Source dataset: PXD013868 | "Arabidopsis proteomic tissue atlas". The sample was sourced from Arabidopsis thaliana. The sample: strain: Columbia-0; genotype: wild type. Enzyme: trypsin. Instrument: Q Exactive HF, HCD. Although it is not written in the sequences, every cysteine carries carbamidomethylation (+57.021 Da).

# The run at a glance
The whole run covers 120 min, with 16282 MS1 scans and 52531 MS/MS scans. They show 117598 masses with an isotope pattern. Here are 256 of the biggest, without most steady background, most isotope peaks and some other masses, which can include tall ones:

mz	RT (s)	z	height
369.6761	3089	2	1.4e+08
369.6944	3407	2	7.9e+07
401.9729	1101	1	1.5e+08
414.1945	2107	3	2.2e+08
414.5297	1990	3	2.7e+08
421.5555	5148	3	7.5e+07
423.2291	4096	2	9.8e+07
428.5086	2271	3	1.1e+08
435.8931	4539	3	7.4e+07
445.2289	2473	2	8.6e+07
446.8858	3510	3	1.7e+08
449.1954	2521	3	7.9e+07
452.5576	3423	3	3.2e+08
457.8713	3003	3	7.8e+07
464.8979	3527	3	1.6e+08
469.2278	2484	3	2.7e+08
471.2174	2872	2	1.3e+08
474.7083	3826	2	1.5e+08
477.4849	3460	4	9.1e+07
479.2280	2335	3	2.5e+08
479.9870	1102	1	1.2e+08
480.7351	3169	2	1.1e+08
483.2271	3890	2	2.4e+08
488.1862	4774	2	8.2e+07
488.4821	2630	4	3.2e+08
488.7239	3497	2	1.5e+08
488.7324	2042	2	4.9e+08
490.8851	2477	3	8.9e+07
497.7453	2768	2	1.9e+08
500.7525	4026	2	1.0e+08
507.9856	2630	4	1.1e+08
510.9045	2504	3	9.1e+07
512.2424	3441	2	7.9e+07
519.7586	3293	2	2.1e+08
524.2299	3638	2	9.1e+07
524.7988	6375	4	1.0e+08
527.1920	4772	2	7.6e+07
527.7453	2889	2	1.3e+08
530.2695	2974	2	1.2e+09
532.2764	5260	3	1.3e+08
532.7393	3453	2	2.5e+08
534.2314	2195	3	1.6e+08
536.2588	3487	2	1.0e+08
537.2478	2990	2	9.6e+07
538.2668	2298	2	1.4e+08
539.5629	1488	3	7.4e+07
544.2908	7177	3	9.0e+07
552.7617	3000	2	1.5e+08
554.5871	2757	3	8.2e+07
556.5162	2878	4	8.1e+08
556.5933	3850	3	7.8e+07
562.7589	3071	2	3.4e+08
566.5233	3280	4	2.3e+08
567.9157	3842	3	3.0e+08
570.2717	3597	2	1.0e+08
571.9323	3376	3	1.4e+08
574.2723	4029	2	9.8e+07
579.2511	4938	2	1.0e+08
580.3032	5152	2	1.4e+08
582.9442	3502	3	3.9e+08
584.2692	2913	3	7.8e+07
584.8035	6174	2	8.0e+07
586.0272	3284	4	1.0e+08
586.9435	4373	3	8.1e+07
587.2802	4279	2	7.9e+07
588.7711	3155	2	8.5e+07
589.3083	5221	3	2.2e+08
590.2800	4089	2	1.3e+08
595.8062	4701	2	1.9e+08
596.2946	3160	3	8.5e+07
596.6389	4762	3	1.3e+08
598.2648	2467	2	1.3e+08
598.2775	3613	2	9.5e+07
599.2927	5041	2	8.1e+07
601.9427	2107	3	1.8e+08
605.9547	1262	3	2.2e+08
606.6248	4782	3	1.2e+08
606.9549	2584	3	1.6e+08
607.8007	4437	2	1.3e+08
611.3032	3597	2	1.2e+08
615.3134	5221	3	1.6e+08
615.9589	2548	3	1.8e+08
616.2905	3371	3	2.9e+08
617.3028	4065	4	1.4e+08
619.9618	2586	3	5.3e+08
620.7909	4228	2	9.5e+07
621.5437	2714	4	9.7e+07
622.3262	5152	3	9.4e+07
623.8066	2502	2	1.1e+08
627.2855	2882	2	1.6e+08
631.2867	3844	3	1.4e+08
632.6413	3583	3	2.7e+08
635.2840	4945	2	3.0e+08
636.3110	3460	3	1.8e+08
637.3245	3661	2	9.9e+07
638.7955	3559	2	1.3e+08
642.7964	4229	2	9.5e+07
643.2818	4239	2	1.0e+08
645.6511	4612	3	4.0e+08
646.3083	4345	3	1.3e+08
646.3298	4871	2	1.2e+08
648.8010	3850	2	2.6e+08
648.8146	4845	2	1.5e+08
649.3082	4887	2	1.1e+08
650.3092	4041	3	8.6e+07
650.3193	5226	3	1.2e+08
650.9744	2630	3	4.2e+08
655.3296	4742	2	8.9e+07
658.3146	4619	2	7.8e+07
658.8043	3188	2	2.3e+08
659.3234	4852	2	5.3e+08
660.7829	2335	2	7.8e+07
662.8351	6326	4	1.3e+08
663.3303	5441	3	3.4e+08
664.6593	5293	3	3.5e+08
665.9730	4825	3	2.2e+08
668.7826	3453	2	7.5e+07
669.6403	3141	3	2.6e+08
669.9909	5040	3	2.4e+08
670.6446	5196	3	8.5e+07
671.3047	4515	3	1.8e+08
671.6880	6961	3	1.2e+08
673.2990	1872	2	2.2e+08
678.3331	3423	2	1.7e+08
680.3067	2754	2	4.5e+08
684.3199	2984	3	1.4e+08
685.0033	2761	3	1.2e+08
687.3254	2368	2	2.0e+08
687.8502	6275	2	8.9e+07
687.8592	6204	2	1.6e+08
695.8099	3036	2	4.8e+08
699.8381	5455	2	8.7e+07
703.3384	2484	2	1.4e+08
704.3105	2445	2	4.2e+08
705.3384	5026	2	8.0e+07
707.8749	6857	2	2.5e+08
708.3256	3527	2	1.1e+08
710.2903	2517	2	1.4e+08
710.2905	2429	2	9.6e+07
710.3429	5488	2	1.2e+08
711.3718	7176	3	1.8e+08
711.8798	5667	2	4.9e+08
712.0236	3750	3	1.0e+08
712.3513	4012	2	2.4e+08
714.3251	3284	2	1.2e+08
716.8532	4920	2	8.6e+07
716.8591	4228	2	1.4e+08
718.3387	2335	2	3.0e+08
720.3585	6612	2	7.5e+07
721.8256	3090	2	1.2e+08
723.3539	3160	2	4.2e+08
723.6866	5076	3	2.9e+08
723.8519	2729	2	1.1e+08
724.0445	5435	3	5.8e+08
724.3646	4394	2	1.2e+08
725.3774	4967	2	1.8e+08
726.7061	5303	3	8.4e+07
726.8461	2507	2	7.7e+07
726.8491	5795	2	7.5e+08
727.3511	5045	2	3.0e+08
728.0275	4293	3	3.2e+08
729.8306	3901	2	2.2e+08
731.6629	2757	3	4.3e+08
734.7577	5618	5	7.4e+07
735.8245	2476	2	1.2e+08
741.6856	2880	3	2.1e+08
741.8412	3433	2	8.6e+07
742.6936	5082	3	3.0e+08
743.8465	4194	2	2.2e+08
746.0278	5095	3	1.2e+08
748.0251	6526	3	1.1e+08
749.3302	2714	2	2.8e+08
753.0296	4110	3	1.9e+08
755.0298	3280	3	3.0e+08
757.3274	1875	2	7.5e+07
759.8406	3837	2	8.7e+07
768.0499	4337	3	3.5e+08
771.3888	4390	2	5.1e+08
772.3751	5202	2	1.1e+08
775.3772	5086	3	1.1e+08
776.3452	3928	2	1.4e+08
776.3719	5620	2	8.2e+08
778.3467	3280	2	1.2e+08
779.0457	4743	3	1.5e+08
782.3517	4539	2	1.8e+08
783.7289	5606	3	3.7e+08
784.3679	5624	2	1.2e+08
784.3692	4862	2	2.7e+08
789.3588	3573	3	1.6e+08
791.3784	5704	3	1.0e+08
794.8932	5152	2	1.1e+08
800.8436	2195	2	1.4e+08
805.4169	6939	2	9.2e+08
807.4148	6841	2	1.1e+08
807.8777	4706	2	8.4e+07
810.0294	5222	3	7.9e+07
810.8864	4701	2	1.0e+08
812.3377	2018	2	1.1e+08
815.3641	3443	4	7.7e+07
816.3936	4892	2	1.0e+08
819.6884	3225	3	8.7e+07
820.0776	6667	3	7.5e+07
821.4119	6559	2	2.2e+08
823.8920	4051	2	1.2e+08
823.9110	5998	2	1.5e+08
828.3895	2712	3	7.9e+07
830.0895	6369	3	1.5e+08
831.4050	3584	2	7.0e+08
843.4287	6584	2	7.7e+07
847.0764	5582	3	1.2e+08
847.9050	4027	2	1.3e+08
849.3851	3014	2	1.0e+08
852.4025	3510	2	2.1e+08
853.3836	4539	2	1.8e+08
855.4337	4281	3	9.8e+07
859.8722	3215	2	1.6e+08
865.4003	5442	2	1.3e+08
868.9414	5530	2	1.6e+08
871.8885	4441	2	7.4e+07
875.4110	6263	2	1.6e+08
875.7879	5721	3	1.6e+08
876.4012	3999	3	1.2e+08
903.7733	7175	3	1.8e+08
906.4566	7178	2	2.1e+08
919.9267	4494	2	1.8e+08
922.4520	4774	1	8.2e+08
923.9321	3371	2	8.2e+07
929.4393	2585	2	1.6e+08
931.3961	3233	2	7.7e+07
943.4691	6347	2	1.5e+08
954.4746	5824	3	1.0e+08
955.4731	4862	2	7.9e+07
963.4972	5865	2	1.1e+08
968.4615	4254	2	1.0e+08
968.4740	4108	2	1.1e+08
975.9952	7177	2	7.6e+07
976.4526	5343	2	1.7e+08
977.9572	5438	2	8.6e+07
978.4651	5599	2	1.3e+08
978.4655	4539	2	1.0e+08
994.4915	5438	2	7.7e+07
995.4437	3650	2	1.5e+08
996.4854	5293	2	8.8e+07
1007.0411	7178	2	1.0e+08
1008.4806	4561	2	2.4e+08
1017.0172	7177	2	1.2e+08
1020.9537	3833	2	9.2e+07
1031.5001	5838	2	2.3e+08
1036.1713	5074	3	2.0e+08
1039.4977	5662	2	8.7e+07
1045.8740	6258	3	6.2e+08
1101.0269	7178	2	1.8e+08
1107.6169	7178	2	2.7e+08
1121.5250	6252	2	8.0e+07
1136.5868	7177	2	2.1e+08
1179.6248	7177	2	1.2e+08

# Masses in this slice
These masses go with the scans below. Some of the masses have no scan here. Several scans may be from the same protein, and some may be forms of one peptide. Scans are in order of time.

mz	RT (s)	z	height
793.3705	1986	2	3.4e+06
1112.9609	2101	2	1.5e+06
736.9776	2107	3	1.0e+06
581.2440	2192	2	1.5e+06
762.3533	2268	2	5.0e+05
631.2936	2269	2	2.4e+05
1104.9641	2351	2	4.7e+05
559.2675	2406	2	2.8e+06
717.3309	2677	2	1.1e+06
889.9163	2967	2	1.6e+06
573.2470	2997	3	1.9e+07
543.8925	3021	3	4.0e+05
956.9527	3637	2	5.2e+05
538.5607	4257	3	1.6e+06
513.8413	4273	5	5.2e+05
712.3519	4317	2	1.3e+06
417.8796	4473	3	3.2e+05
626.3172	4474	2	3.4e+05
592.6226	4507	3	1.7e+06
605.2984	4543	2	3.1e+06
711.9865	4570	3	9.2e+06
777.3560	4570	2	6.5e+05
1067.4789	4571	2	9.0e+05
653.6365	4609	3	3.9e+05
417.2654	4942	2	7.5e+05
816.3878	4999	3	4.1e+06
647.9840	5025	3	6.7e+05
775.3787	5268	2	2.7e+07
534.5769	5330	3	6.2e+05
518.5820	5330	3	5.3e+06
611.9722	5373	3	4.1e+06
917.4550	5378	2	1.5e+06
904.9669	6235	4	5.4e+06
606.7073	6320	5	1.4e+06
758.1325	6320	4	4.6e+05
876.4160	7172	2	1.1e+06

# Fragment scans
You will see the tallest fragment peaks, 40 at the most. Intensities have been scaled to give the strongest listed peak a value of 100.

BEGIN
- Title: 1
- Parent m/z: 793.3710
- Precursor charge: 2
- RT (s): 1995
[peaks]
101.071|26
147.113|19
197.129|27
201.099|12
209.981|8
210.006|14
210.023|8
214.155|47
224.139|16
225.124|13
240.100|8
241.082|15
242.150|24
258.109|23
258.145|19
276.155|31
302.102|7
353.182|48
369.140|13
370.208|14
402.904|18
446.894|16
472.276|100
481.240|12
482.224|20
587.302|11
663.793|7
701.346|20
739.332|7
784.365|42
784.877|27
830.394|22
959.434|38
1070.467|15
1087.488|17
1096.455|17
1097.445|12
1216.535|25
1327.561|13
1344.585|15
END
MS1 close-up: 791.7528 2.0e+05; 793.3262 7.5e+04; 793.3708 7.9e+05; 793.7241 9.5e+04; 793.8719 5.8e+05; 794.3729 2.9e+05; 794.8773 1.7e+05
Peptide matches:
* QLQEQEENDPVEK (prob. 99%)
Ions assigned: 101.071: a1, 147.113: y1, 197.129: internal-PV, 214.155: a2, 224.139: b2-H2O, 225.124: b2-NH3, 240.100: internal-QE-H2O, 242.150: b2, 258.109: internal-QE, 258.145: y2-H2O, 276.155: y2, 353.182: b3-NH3, 370.208: b3, 472.276: y4, 481.240: b4-H2O, 482.224: b4-NH3, 587.302: y5, 663.793: y11-H2O 2+, 701.346: y6, 739.332: b6-NH3, 784.365: precursor-H2O 2+, 830.394: y7, 959.434: y8, 1070.467: y9-NH3, 1087.488: y9, 1096.455: b9-H2O, 1097.445: b9-NH3, 1216.535: y10, 1327.561: y11-NH3, 1344.585: y11

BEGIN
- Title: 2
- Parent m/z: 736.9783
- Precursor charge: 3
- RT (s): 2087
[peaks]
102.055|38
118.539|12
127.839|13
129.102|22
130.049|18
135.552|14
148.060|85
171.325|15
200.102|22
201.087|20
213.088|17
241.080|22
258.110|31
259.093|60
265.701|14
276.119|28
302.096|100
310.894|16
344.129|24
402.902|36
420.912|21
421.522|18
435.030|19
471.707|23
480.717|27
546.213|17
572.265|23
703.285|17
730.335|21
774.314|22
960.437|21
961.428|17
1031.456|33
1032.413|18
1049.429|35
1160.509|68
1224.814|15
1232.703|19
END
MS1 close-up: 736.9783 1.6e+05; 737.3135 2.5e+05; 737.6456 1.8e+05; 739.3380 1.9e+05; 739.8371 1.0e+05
Peptide matches:
* AGEKGEASTEAEPMDASSNAQE (prob. 90%)
Ions assigned: 102.055: E immonium, 130.049: y1-H2O, 148.060: y1, 200.102: internal-AQ, 201.087: internal-EA, 258.110: b3, 259.093: y2-NH3, 276.119: y2, 344.129: internal-PMD, 471.707: b10-H2O 2+, 480.717: b10 2+, 572.265: b6, 730.335: b8, 960.437: b10, 1031.456: b11, 1032.413: y10-NH3, 1049.429: y10, 1160.509: b12

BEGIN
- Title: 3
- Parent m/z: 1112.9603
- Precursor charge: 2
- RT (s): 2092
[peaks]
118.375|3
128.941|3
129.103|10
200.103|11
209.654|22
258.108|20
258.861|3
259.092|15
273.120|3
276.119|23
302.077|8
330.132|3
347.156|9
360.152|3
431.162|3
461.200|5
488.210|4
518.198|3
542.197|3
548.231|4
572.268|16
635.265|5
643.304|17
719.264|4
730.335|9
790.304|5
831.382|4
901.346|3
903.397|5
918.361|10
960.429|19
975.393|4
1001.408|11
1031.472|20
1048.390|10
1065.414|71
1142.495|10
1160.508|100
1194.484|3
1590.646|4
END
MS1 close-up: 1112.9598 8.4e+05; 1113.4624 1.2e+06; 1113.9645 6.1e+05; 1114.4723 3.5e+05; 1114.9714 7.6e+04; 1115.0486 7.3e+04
Against scan 2, the neutral mass is about 15.99 Da heavier. Recurring here: that scan's b3, b6, b8, b10, b11, b12 and y2. Shifted by that mass: that scan's y10 to 1065.414.
Peptide matches:
* AGEKGEASTEAEPM[+15.9949]DASSNAQE (prob. 99%)
Ions assigned: 200.103: internal-AQ, 258.108: b3, 259.092: y2-NH3, 273.120: internal-SNA, 276.119: y2, 330.132: y3-NH3, 347.156: y3, 360.152: internal-ASSN, 431.162: internal-PM[+15.9949]DA, 461.200: y4, 548.231: y5, 572.268: b6, 635.265: y6, 643.304: b7, 730.335: b8, 831.382: b9, 960.429: b10, 1031.472: b11, 1048.390: y10-NH3, 1065.414: y10, 1142.495: b12-H2O, 1160.508: b12, 1590.646: b16

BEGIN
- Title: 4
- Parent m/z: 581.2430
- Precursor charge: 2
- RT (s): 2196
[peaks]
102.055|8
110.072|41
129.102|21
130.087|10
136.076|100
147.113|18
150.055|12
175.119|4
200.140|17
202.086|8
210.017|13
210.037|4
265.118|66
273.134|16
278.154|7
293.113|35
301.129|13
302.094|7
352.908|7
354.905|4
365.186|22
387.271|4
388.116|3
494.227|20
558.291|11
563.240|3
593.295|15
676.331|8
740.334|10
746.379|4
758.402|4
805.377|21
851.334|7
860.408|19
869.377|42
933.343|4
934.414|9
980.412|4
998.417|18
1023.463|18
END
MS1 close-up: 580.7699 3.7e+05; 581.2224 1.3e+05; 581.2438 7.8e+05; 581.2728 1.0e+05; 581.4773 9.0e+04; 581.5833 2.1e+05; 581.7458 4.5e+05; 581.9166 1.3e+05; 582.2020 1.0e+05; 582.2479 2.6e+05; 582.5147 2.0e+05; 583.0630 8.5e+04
Peptide matches:
* YEEM[+15.9949]VESMK (prob. 99%)
Ions assigned: 102.055: E immonium, 129.102: y1-H2O, 130.087: y1-NH3, 136.076: Y immonium, 147.113: y1, 265.118: a2, 278.154: y2, 293.113: b2, 365.186: y3, 494.227: y4, 593.295: y5, 676.331: y6-CH4SO, 740.334: y6, 805.377: y7-CH4SO, 869.377: y7, 934.414: y8-CH4SO, 980.412: y8-H2O, 998.417: y8

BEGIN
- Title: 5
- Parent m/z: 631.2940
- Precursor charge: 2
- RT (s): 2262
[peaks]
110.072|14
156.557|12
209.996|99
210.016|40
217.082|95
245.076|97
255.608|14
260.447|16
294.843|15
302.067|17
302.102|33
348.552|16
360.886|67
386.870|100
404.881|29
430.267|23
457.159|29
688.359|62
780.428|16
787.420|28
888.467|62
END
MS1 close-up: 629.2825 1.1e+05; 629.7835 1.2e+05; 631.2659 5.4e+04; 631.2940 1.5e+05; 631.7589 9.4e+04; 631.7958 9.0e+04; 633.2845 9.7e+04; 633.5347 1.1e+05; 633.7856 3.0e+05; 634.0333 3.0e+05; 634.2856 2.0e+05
Peptide matches:
* DEETVEESPVK (prob. 99%)
Ions assigned: 217.082: a2, 245.076: b2, 430.267: y4, 457.159: b4-H2O, 688.359: y6, 787.420: y7, 888.467: y8

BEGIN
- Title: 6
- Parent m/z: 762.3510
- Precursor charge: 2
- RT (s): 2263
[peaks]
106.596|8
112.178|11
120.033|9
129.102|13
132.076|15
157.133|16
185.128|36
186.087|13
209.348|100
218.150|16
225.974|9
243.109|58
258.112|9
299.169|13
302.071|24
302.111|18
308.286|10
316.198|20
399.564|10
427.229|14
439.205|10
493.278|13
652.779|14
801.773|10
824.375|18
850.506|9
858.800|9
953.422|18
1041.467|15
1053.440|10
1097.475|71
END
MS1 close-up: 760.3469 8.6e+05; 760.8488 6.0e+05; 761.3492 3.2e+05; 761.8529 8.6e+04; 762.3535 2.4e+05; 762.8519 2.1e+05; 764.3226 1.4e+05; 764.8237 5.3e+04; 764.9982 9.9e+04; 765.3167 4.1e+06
Peptide matches:
* LANQGSETDDFQAK (prob. 99%)
Ions assigned: 129.102: y1-H2O, 157.133: a2, 185.128: b2, 218.150: y2, 299.169: b3, 427.229: b4, 493.278: y4, 824.375: y7, 953.422: y8, 1097.475: y10

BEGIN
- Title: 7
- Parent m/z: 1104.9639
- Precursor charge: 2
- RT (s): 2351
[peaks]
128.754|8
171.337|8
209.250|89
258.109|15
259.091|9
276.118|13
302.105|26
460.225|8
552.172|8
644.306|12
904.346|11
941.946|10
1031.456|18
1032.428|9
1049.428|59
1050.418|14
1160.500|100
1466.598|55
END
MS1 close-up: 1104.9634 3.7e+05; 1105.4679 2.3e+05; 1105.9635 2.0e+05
Same neutral mass as scan 2, in a different charge state, but 4 min later. Shared peaks include scan 2's b3, b11, b12, y2 and y10.
Peptide matches:
* AGEKGEASTEAEPMDASSNAQE (prob. 60%)
Ions assigned: 258.109: b3, 259.091: y2-NH3, 276.118: y2, 1031.456: b11, 1032.428: y20-NH3 2+, 1049.428: y10, 1160.500: b12

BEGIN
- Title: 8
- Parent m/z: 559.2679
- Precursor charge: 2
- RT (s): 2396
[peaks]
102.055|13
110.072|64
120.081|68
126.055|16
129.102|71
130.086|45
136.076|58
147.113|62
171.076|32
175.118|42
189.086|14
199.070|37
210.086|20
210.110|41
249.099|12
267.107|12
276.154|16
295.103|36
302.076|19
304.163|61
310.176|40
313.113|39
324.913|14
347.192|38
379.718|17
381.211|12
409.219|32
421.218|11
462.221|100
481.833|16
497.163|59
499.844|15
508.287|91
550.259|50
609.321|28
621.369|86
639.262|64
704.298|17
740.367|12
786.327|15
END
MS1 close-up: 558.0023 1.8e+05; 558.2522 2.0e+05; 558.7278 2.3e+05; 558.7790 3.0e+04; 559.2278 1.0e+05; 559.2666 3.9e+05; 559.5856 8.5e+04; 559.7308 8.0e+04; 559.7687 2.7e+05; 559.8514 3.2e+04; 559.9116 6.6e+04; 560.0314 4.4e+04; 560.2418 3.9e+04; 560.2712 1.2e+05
Peptide matches:
* DDEHIVAYR (prob. 90%)
Ions assigned: 102.055: E immonium, 110.072: H immonium, 136.076: Y immonium, 175.118: y1, 379.718: y6 2+, 409.219: y3, 497.163: b4, 508.287: y4, 550.259: precursor-H2O 2+, 621.369: y5

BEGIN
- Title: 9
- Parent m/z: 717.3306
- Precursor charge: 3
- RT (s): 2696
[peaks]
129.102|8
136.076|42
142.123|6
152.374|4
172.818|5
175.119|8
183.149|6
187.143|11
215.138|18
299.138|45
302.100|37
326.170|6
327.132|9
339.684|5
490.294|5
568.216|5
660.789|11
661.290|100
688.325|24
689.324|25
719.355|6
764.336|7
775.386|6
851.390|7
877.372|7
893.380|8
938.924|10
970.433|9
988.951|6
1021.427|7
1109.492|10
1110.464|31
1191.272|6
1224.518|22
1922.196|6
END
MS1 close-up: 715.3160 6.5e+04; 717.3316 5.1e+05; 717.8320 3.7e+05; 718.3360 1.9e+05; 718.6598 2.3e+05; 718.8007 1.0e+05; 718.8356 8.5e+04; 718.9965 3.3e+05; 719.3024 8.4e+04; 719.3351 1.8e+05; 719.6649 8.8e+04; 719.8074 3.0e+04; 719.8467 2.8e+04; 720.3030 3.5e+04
Peptide matches: no peptide assigned

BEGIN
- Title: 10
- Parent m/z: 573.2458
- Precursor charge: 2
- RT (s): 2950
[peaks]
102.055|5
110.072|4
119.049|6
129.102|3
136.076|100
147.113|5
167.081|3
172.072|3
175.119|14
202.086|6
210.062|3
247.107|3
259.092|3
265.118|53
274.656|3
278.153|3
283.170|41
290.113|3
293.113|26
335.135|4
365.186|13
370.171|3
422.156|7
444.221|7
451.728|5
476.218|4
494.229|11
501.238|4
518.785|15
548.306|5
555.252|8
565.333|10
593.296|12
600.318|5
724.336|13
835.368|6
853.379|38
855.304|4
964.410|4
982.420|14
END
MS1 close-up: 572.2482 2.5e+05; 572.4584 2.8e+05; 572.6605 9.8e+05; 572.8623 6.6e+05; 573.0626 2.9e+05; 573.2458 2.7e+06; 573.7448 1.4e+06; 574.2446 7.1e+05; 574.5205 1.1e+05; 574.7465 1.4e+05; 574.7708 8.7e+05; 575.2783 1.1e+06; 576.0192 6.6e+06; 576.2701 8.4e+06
Compared with scan 4, the neutral mass is about 15.99 Da lighter. Recurring here: that scan's b2, y1, y2, y3, y4 and y5. Shifted by that mass: scan 4's y6 to 724.336, y7 to 853.379, y8 to 982.420.
Peptide matches:
* YEEMVESMK (prob. 99%)
Ions assigned: 102.055: E immonium, 129.102: y1-H2O, 136.076: Y immonium, 147.113: y1, 259.092: internal-EE, 265.118: a2, 278.153: y2, 293.113: b2, 365.186: y3, 422.156: b3, 476.218: y4-H2O, 494.229: y4, 593.296: y5, 724.336: y6, 835.368: y7-H2O, 853.379: y7, 964.410: y8-H2O, 982.420: y8

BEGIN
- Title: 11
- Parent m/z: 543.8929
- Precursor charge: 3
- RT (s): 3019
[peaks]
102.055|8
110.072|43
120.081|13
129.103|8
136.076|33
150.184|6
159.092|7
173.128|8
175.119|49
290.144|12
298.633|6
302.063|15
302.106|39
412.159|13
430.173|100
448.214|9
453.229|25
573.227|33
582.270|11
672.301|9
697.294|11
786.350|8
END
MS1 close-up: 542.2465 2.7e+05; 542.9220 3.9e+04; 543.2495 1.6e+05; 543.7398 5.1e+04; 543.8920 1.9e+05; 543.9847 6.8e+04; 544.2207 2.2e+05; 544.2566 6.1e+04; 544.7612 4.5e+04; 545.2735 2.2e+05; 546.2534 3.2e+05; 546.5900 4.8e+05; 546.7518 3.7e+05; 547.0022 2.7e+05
Peptide matches:
* DRDGEVNM[+15.9949]DEFMR (prob. 99%)
Ions assigned: 102.055: E immonium, 120.081: F immonium, 175.119: y1, 453.229: y3, 573.227: b5, 582.270: y4, 672.301: b6, 697.294: y5, 786.350: b7

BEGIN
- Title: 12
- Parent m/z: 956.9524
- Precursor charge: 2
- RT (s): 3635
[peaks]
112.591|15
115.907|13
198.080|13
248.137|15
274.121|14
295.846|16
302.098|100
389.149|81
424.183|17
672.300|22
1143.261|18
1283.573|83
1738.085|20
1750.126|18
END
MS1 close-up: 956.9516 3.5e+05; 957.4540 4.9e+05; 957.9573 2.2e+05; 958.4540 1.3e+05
Peptide matches:
* LCDLKDEDLDSTYVAR (prob. 60%)
Ions assigned: 274.121: b2, 389.149: b3, 1283.573: y11

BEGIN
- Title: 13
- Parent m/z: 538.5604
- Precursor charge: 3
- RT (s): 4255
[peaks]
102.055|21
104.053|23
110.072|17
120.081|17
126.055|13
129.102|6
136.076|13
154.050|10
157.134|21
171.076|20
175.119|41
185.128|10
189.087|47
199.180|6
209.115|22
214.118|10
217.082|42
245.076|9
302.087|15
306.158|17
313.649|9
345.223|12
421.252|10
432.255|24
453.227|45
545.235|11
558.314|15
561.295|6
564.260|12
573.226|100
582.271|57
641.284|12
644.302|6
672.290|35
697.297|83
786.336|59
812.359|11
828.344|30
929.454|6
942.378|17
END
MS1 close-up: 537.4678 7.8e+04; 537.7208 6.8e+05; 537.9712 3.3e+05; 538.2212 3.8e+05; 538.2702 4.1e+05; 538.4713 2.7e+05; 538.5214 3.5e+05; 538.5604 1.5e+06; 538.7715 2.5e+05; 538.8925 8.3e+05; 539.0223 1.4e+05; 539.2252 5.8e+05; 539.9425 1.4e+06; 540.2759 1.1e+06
Against scan 11, this peptide measures about 16.00 Da lighter. Recurring here: that scan's b5, b6, b7, y1, y3, y4 and y5.
Peptide matches:
* DRDGEVNMDEFMR (prob. 99%)
Ions assigned: 102.055: E immonium, 104.053: M immonium, 120.081: F immonium, 175.119: y1, 214.118: internal-VN, 217.082: internal-DE-CO, 245.076: internal-DE, 306.158: y2, 453.227: y3, 545.235: a5, 564.260: y4-H2O, 573.226: b5, 582.271: y4, 644.302: a6, 672.290: b6, 697.297: y5, 786.336: b7, 828.344: y6, 942.378: y7

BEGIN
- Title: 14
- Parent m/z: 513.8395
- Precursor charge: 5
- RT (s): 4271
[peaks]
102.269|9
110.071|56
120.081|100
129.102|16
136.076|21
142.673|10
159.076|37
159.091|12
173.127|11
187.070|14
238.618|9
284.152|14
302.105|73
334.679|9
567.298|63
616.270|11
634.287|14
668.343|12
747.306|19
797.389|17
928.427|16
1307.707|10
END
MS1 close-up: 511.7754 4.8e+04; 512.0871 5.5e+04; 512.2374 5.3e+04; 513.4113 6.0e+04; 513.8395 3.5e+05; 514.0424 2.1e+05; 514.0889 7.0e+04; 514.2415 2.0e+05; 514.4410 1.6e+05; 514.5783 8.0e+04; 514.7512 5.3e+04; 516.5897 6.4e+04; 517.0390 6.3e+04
Peptide matches:
* DADKWMFAGHEVHIMETPGHTR (prob. 90%)
Ions assigned: 110.071: H immonium, 120.081: F immonium, 159.076: a2, 159.091: W immonium, 187.070: b2, 284.152: y5 2+, 334.679: y6 2+, 567.298: y5, 616.270: b5, 668.343: y6, 747.306: b6, 797.389: y7, 928.427: y8

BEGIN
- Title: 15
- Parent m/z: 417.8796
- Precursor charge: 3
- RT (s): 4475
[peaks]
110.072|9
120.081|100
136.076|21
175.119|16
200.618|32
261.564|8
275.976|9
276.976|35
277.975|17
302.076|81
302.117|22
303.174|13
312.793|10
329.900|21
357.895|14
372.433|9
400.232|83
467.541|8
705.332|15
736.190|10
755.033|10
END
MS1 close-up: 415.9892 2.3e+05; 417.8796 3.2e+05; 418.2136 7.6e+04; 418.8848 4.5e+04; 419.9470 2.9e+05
Peptide matches:
* GHISFYFPGAR (prob. 90%)
Ions assigned: 110.072: H immonium, 120.081: F immonium, 136.076: Y immonium, 175.119: y1, 200.618: y4 2+, 303.174: y3, 400.232: y4, 705.332: b6

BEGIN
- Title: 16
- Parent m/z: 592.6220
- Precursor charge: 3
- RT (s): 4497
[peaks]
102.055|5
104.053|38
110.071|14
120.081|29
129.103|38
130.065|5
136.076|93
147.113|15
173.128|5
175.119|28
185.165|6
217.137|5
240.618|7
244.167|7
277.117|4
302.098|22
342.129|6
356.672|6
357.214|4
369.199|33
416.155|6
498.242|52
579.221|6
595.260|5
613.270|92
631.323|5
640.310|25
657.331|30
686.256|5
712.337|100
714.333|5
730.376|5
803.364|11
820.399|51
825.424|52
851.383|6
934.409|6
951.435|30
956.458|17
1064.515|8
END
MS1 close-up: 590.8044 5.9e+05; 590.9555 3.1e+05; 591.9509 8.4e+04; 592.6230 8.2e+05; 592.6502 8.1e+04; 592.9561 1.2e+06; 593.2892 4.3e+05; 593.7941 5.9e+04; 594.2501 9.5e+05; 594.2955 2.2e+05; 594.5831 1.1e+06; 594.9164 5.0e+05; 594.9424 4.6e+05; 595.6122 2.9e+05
Peptide matches:
* KIDWNYMIVDEGHR (prob. 99%)
Ions assigned: 102.055: E immonium, 104.053: M immonium, 110.071: H immonium, 136.076: Y immonium, 175.119: y1, 240.618: y4-H2O 2+, 302.098: internal-DEG, 356.672: y6 2+, 357.214: b3, 369.199: y3, 416.155: internal-DWN, 498.242: y4, 579.221: internal-DWNY, 595.260: y5-H2O, 613.270: y5, 640.310: b5-NH3, 657.331: b5, 712.337: y6, 803.364: b6-NH3, 820.399: b6, 825.424: y7, 934.409: b7-NH3, 951.435: b7, 956.458: y8, 1064.515: b8

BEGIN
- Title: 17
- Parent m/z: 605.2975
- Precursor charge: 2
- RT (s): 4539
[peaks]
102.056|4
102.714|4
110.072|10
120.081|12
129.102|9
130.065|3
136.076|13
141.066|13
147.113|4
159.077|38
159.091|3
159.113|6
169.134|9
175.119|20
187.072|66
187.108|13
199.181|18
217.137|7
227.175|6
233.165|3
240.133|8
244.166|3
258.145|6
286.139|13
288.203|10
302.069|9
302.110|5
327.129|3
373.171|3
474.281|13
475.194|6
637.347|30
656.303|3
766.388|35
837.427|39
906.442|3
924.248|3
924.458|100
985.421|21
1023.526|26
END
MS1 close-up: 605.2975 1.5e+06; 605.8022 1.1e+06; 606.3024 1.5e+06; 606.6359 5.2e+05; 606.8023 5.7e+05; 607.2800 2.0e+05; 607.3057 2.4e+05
Peptide matches:
* GEVSAEYWLR (prob. 99%)
Ions assigned: 102.056: E immonium, 136.076: Y immonium, 159.077: a2, 159.091: W immonium, 159.113: internal-VS-CO, 175.119: y1, 187.072: b2, 187.108: internal-VS, 258.145: a3, 286.139: b3, 288.203: y2, 373.171: b4, 474.281: y3, 637.347: y4, 766.388: y5, 837.427: y6, 906.442: y7-H2O, 924.458: y7, 1023.526: y8

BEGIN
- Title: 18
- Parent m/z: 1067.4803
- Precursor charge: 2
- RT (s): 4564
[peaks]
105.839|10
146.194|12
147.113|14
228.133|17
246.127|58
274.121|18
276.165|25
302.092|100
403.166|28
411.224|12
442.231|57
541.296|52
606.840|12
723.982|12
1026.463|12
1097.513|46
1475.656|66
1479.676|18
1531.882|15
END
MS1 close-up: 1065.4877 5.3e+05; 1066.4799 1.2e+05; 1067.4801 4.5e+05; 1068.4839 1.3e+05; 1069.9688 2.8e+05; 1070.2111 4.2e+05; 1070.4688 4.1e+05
Peptide matches:
* CIEMFNEIAENKEDYTK (prob. 90%)
Ions assigned: 147.113: y1, 246.127: a2, 274.121: b2, 403.166: b3, 411.224: y3, 1097.513: y9, 1479.676: b12

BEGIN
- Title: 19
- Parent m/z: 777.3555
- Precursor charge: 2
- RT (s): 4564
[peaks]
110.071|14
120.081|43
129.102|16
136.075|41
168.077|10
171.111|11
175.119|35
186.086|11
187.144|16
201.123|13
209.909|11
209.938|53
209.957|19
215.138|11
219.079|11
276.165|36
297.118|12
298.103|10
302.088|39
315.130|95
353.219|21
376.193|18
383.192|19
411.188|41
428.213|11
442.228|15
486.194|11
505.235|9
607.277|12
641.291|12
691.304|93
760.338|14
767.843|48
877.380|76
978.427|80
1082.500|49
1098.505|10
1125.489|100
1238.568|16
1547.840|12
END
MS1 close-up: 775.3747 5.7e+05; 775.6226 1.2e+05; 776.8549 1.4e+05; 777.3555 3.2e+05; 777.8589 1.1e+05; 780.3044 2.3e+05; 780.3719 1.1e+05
Peptide matches:
* QGEIFTWGEESGGR via the M+1 peak (prob. 99%)
Ions assigned: 120.081: F immonium, 168.077: b2-H2O, 175.119: y1, 186.086: b2, 297.118: b3-H2O, 298.103: b3-NH3, 315.130: b3, 376.193: y4, 411.188: b4-NH3, 428.213: b4, 505.235: y5, 691.304: y7, 767.843: precursor-H2O 2+, 877.380: y8, 978.427: y9, 1125.489: y10, 1238.568: y11

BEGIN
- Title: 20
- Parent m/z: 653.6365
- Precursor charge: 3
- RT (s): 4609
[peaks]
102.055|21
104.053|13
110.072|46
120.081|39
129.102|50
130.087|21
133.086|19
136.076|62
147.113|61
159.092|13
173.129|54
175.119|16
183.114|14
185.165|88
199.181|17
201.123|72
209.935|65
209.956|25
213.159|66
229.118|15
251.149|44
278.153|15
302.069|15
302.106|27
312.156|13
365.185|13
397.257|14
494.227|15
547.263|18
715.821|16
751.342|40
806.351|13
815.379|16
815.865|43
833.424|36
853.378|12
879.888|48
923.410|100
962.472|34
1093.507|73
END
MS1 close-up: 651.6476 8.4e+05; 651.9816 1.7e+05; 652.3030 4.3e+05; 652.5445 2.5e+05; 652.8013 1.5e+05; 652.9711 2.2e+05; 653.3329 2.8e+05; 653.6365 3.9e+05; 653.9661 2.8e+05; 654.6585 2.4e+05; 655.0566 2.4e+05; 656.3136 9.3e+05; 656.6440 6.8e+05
Compared with scan 10, the neutral mass is about 813.41 Da heavier. Shared peaks include scan 10's y1, y2, y3, y4 and y7.
Peptide matches:
* LSEQAERYEEMVESMK (prob. 90%)
Ions assigned: 102.055: E immonium, 104.053: M immonium, 129.102: y1-H2O, 130.087: y1-NH3, 136.076: Y immonium, 147.113: y1, 173.129: a2, 183.114: b2-H2O, 201.123: b2, 229.118: internal-VE, 278.153: y2, 312.156: b3-H2O, 365.185: y3, 494.227: y4, 715.821: y11 2+, 751.342: y12 2+, 806.351: y13-H2O 2+, 815.379: y13 2+, 853.378: y7, 879.888: y14 2+, 923.410: y15 2+

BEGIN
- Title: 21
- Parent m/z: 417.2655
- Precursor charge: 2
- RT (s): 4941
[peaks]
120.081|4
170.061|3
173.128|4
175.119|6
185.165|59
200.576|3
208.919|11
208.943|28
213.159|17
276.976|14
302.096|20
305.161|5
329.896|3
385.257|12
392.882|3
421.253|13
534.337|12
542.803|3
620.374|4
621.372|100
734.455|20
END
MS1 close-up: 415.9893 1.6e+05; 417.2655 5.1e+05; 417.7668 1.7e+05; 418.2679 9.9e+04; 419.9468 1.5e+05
Peptide matches:
* VLSLVFR (prob. 99%)
Ions assigned: 120.081: F immonium, 175.119: y1, 185.165: a2, 213.159: b2, 305.161: y2-NH3, 421.253: y3, 534.337: y4, 621.372: y5, 734.455: y6

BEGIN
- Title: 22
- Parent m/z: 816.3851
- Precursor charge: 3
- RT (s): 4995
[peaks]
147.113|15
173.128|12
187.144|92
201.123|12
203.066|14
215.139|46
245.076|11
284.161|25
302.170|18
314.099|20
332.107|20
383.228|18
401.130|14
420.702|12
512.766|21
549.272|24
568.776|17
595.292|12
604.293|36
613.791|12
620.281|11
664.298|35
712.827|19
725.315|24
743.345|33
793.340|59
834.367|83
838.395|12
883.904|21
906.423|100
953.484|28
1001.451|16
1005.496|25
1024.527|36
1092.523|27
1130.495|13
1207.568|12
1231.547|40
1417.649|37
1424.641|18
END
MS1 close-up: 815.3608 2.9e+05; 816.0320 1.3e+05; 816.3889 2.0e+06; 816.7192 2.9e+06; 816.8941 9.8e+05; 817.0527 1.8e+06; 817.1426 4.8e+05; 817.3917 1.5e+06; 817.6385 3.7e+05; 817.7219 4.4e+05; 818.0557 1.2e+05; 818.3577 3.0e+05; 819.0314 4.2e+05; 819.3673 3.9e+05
Peptide matches:
* NTVGHFSPLASDESVLEDGDMVK (prob. 99%)
Ions assigned: 147.113: y1, 173.128: internal-TV-CO, 201.123: internal-TV, 203.066: internal-SD, 245.076: internal-DE, 314.099: internal-SDE-H2O, 332.107: internal-SDE, 420.702: b8 2+, 512.766: b10 2+, 549.272: y5, 613.791: b12 2+, 664.298: y6, 712.827: b14-H2O 2+, 743.345: b7, 793.340: y7, 883.904: b17-NH3 2+, 906.423: y8, 953.484: b9, 1005.496: y9, 1024.527: b10, 1092.523: y10, 1424.641: b14-H2O

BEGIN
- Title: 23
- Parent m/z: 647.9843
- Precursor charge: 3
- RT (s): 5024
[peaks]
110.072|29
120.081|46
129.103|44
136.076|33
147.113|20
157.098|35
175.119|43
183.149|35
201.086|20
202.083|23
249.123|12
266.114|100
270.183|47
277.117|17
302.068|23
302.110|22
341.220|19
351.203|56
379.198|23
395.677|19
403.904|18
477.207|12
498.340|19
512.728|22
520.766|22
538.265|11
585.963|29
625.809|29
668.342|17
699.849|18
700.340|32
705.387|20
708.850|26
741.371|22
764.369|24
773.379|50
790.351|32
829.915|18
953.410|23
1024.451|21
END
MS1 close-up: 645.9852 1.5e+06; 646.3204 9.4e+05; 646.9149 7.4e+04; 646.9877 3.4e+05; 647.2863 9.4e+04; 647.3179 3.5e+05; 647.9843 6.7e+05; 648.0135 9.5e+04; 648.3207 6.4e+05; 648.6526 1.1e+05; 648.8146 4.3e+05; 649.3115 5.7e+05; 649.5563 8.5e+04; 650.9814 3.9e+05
Peptide matches:
* EGPLEQFTHEM[+15.9949]EPLLR (prob. 90%)
Ions assigned: 110.072: H immonium, 120.081: F immonium, 175.119: y1, 266.114: b3-H2O, 379.198: b4-H2O, 498.340: y4, 520.766: y8 2+, 585.963: y14 3+, 699.849: y11-H2O 2+, 700.340: y11-NH3 2+, 708.850: y11 2+, 741.371: y12-CH4SO 2+, 764.369: y12-H2O 2+, 773.379: y12 2+, 829.915: y13 2+

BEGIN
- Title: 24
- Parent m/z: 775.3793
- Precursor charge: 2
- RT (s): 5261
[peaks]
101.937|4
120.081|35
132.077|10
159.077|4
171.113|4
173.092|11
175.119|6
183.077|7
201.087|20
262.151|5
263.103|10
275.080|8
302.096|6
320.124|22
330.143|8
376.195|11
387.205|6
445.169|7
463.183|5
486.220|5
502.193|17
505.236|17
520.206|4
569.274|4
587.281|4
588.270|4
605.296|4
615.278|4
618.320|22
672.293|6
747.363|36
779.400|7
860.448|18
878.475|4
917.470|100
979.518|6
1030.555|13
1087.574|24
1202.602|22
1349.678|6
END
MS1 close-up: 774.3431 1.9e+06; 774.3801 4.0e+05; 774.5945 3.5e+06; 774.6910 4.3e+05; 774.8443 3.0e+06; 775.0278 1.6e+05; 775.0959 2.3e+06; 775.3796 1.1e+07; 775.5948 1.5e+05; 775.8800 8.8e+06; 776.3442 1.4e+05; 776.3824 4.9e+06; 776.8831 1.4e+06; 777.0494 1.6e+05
Peptide matches:
* EAFDGLGLELENSR (prob. 99%)
Ions assigned: 120.081: F immonium, 171.113: internal-GL, 173.092: a2, 175.119: y1, 183.077: b2-H2O, 201.087: b2, 262.151: y2, 263.103: internal-FD, 320.124: internal-FDG, 330.143: b3-H2O, 376.195: y3, 445.169: b4-H2O, 463.183: b4, 486.220: internal-ELEN, 502.193: b5-H2O, 505.236: y4, 520.206: b5, 615.278: b6-H2O, 618.320: y5, 672.293: b7-H2O, 747.363: y6, 860.448: y7, 917.470: y8, 1030.555: y9, 1087.574: y10, 1202.602: y11, 1349.678: y12

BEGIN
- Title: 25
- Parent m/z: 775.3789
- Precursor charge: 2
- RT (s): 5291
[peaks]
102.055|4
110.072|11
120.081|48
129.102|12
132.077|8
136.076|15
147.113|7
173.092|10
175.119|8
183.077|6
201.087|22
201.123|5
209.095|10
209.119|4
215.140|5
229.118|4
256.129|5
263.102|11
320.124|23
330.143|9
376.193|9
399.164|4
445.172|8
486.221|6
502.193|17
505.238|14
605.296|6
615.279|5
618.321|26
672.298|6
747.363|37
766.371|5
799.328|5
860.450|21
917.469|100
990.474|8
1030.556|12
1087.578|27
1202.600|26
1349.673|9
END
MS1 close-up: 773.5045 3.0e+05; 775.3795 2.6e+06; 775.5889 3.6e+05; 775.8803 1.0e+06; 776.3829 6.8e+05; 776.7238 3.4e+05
The same precursor as scan 24. Shared peaks include that scan's y5, y6, y7, y8, y9, y10, y11 and y12.
Peptide matches:
* EAFDGLGLELENSR (prob. 99%)
Ions assigned: 102.055: a1, 120.081: F immonium, 173.092: a2, 175.119: y1, 183.077: b2-H2O, 201.087: b2, 263.102: internal-FD, 320.124: internal-FDG, 330.143: b3-H2O, 376.193: y3, 445.172: b4-H2O, 486.221: internal-ELEN, 502.193: b5-H2O, 505.238: y4, 615.279: b6-H2O, 618.321: y5, 672.298: b7-H2O, 747.363: y6, 766.371: precursor-H2O 2+, 860.450: y7, 917.469: y8, 1030.556: y9, 1087.578: y10, 1202.600: y11, 1349.673: y12

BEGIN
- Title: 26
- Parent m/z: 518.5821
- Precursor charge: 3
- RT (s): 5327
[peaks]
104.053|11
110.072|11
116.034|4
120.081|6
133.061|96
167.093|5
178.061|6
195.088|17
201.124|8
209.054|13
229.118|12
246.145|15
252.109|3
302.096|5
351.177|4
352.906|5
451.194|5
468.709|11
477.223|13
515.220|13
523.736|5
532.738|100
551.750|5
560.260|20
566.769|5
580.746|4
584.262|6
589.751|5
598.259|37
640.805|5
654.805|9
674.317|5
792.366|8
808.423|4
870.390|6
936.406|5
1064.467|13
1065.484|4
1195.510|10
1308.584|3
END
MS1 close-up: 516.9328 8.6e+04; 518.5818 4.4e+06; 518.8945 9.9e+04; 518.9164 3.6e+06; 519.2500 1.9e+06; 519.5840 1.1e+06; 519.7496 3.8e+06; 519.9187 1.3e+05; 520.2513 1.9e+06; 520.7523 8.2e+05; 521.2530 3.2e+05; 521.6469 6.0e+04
Peptide matches:
* GHGVWHFDQMLLN (prob. 99%)
Ions assigned: 104.053: M immonium, 110.072: H immonium, 116.034: y1-NH3, 120.081: F immonium, 133.061: y1, 167.093: a2, 195.088: b2, 229.118: y2-NH3, 246.145: y2, 252.109: b3, 351.177: b4, 468.709: b8 2+, 523.736: b9-H2O 2+, 532.738: b9 2+, 589.751: b10-NH3 2+, 598.259: b10 2+, 654.805: b11 2+, 674.317: b6, 936.406: b8, 1064.467: b9, 1195.510: b10, 1308.584: b11

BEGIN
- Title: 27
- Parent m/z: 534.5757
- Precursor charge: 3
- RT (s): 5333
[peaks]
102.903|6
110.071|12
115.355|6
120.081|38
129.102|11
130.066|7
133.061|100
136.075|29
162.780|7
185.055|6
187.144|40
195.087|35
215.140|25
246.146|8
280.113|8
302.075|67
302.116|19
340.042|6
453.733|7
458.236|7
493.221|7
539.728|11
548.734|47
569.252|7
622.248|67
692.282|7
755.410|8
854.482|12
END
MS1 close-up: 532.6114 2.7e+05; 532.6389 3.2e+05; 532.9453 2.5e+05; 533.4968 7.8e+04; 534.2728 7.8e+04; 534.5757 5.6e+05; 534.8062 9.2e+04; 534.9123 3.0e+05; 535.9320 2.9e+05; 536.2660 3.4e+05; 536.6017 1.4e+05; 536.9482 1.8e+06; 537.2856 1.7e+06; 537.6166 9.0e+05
Relative to scan 26, this peptide measures about 47.98 Da heavier. The peaks in common include that scan's b2, y1 and y2. Moved by the same mass, divided by the ion's charge: that scan's b10 2+ to 622.248.
Peptide matches:
* GHGVW[+31.9898]HFDQM[+15.9949]LLN (prob. 85%)
Ions assigned: 110.071: H immonium, 120.081: F immonium, 133.061: y1, 195.087: b2, 246.146: y2, 539.728: b9-H2O 2+, 548.734: b9 2+, 569.252: b5, 622.248: b10 2+

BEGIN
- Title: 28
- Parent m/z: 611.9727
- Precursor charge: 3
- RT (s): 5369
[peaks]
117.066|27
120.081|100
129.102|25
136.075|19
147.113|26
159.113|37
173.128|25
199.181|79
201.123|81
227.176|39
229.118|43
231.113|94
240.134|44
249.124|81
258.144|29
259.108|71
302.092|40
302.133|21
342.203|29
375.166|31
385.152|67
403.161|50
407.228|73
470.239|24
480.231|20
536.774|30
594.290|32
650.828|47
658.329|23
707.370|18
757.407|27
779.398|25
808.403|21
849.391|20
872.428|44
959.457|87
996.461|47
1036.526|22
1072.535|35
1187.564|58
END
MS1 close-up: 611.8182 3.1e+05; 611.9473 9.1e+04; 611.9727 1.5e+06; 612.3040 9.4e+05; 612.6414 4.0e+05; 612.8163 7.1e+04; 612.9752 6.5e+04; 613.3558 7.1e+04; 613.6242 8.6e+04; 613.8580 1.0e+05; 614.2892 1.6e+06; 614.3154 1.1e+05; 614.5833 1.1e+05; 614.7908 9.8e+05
Peptide matches:
* EFGSLLDLSDVNHPYK (prob. 99%)
Ions assigned: 120.081: F immonium, 129.102: y1-H2O, 136.075: Y immonium, 147.113: y1, 173.128: internal-SL-CO, 199.181: internal-LL-CO, 201.123: internal-SL, 227.176: internal-LL, 229.118: internal-LD, 240.134: internal-GSL-H2O, 249.124: a2, 258.144: internal-GSL, 259.108: b2-H2O, 302.133: internal-SDV, 342.203: internal-LLD, 403.161: b4-H2O, 407.228: y3, 480.231: y8 2+, 536.774: y9 2+, 594.290: y10 2+, 650.828: y11 2+, 658.329: y5, 707.370: y12 2+, 757.407: y6, 779.398: y14 2+, 872.428: y7, 959.457: y8, 1072.535: y9, 1187.564: y10

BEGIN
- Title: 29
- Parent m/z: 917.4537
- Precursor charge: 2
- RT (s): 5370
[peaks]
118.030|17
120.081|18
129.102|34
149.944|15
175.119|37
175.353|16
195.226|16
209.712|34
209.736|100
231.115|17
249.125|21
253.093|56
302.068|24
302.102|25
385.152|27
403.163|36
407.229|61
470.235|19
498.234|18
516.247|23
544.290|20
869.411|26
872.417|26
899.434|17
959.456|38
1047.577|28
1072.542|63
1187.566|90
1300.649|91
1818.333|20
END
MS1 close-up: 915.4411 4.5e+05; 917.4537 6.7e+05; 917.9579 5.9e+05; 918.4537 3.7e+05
The same neutral mass as scan 28, at another charge and at about the same time. Shared peaks include scan 28's y3, y7, y8, y9 and y10.
Peptide matches:
* EFGSLLDLSDVNHPYK (prob. 90%)
Ions assigned: 120.081: F immonium, 129.102: y1-H2O, 249.125: a2, 403.163: b4-H2O, 407.229: y3, 516.247: b5-H2O, 544.290: y4, 872.417: y7, 959.456: y8, 1072.542: y9, 1187.566: y10, 1300.649: y11

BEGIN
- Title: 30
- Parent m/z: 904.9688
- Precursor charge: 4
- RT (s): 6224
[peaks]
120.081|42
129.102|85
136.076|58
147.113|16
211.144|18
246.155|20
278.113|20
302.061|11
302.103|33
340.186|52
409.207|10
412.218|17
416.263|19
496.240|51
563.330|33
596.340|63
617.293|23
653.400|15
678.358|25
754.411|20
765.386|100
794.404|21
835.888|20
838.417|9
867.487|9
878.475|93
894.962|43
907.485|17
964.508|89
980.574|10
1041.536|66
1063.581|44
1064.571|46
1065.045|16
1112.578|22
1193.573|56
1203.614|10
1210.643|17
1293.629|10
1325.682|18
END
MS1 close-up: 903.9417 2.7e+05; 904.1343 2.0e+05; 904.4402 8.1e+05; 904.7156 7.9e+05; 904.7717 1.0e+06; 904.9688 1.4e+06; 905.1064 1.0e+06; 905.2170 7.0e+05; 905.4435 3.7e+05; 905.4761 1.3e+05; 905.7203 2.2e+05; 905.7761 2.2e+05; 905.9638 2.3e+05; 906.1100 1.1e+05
Peptide matches:
* LEHGVAEGSAEIPKGEAIPLEYNFVGLNAISFDK via the M+2 peak (prob. 75%)
* LEHGVAEGSAEIPKGEAIPLEYN[+0.9840]FVGLNAISFDK via the M+1 peak (prob. 15%)
The extra dalton could be deamidation or an isotope peak.
Ions assigned (best match): 120.081: F immonium, 129.102: y1-H2O, 136.076: Y immonium, 147.113: y1, 340.186: internal-EIP, 409.207: y3, 412.218: internal-PKGE, 496.240: y4, 596.340: internal-PKGEAI, 617.293: internal-PLEYN, 794.404: y7, 838.417: b17 2+, 894.962: b18 2+, 907.485: y8, 964.508: y9, 1063.581: y10, 1193.573: b12, 1210.643: y11

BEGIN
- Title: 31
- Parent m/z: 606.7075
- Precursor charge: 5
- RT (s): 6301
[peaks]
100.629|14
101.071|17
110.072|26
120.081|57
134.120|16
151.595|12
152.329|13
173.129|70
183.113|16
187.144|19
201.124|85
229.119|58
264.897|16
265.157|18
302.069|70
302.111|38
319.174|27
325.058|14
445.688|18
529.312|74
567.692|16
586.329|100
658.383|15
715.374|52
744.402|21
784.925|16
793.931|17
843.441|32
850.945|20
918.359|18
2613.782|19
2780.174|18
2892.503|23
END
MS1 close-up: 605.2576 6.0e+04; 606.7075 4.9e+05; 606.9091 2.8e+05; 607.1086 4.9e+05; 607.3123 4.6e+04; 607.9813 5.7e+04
Peptide matches:
* IDMGCHIDGFIALVGHTHVLQEGPLSGR (prob. 90%)
Ions assigned: 101.071: Q immonium, 110.072: H immonium, 120.081: F immonium, 201.124: a2, 229.119: b2, 265.157: y5 2+, 319.174: y3, 529.312: y5, 586.329: y6, 715.374: y7, 744.402: y14 2+, 784.925: y15-H2O 2+, 793.931: y15 2+, 843.441: y8

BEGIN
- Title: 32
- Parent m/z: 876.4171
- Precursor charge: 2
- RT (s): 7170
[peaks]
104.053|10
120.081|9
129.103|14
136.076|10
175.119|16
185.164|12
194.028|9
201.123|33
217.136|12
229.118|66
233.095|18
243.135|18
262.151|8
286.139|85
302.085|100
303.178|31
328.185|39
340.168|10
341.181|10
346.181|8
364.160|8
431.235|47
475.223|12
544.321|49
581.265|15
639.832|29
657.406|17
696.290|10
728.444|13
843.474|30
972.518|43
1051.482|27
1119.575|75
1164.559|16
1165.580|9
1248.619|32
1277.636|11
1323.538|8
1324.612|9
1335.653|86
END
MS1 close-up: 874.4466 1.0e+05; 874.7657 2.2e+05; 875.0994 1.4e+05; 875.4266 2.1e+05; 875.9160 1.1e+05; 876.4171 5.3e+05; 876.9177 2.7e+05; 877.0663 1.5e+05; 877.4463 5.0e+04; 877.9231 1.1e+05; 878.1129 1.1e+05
Peptide matches:
* GDLMSEFEDALLQQR (prob. 99%)
Ions assigned: 104.053: M immonium, 120.081: F immonium, 175.119: y1, 201.123: internal-DL-CO, 229.118: internal-DL, 286.139: b3, 303.178: y2, 431.235: y3, 544.321: y4, 657.406: y5, 728.444: y6, 843.474: y7, 972.518: y8, 1119.575: y9, 1248.619: y10, 1335.653: y11

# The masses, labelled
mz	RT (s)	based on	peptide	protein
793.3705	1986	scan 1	QLQEQEENDPVEK	CHR23
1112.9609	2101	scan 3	AGEKGEASTEAEPM[+15.9949]DASSNAQE	EBP1
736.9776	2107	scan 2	AGEKGEASTEAEPMDASSNAQE	EBP1
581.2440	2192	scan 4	YEEM[+15.9949]VESMK	phosphoenolpyruvate carboxylase (A0A7G2EJX0)
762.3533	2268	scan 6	LANQGSETDDFQAK	hypothetical protein (A0A7G2DRC6)
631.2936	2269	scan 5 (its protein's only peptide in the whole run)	DEETVEESPVK	RING/FYVE/PHD zinc finger superfamily protein (Q9C6P8) (rests on one peptide)
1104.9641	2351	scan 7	AGEKGEASTEAEPMDASSNAQE (uncertain)	EBP1, if the peptide is right
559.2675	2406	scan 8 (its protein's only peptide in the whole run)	DDEHIVAYR	UBP10 (or a close relative) (rests on one peptide)
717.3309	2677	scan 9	unknown	-
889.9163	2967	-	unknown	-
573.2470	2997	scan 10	YEEMVESMK	phosphoenolpyruvate carboxylase (A0A7G2EJX0)
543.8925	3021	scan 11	DRDGEVNM[+15.9949]DEFMR	CML20
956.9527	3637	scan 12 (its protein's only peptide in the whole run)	LCDLKDEDLDSTYVAR (uncertain)	hypothetical protein (A0A7G2EIF1), if the peptide is right (rests on one peptide)
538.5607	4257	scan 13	DRDGEVNMDEFMR	CML20
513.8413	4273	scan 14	DADKWMFAGHEVHIMETPGHTR	GLX2-4
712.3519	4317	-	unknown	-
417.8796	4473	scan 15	GHISFYFPGAR	GLX2-4
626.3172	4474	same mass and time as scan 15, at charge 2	GHISFYFPGAR	GLX2-4
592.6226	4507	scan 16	KIDWNYMIVDEGHR	CHR23
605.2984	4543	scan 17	GEVSAEYWLR	CHR23
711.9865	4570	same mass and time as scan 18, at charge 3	CIEMFNEIAENKEDYTK	HSP90-1
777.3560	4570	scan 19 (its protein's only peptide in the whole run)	QGEIFTWGEESGGR via the M+1 peak	PRAF1 (rests on one peptide)
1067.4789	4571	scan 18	CIEMFNEIAENKEDYTK	HSP90-1
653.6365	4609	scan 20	LSEQAERYEEMVESMK	phosphoenolpyruvate carboxylase (A0A7G2EJX0)
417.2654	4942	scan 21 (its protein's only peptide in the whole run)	VLSLVFR	SBT2.1 (rests on one peptide)
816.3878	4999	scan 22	NTVGHFSPLASDESVLEDGDMVK	EBP1
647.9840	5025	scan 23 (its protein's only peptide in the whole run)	EGPLEQFTHEM[+15.9949]EPLLR	RDP1 (rests on one peptide)
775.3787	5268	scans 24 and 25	EAFDGLGLELENSR	hypothetical protein (A0A7G2DRC6)
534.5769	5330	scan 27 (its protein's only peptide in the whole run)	GHGVW[+31.9898]HFDQM[+15.9949]LLN	FER1 (or a close relative) (rests on one peptide)
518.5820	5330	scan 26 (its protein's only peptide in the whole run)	GHGVWHFDQMLLN	FER1 (or a close relative) (rests on one peptide)
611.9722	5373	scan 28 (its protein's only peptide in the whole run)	EFGSLLDLSDVNHPYK	TH2 (rests on one peptide)
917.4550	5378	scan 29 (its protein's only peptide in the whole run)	EFGSLLDLSDVNHPYK	TH2 (rests on one peptide)
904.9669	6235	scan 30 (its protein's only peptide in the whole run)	LEHGVAEGSAEIPKGEAIPLEYNFVGLNAISFDK via the M+2 peak (uncertain)	At4g12130 (rests on one peptide)
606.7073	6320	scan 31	IDMGCHIDGFIALVGHTHVLQEGPLSGR	EBP1
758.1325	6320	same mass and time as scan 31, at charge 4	IDMGCHIDGFIALVGHTHVLQEGPLSGR	EBP1
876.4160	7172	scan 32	GDLMSEFEDALLQQR	CHR23

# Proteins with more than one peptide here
- Scans 1, 16, 17 and 32: 4 peptides of Probable ATP-dependent DNA helicase CHR23 (CHR23, F4K128). These scans cover residues 4-16, 68-82, 143-152 and 504-517 of its 1064 residues.
- Scans 2, 3, 22 and 31: 3 peptides of ERBB-3 BINDING PROTEIN 1 (EBP1, Q96327). These scans cover residues 87-137 and 371-392 of its 392 residues. Scan 7 may belong here too.
- Scans 4, 10 and 20: 2 peptides of phosphoenolpyruvate carboxylase (AT9943_LOCUS9249, A0A7G2EJX0). These scans cover residues 974-989 of its 1221 residues.
- Scans 6, 24 and 25: 2 peptides of hypothetical protein (AT9943_LOCUS391, A0A7G2DRC6). These scans cover residues 82-95 and 497-510 of its 922 residues.
- Scans 14 and 15: 2 peptides of Probable hydroxyacylglutathione hydrolase 2, chloroplastic (GLX2-4, Q8LDW8). These scans cover residues 168-200 of its 331 residues.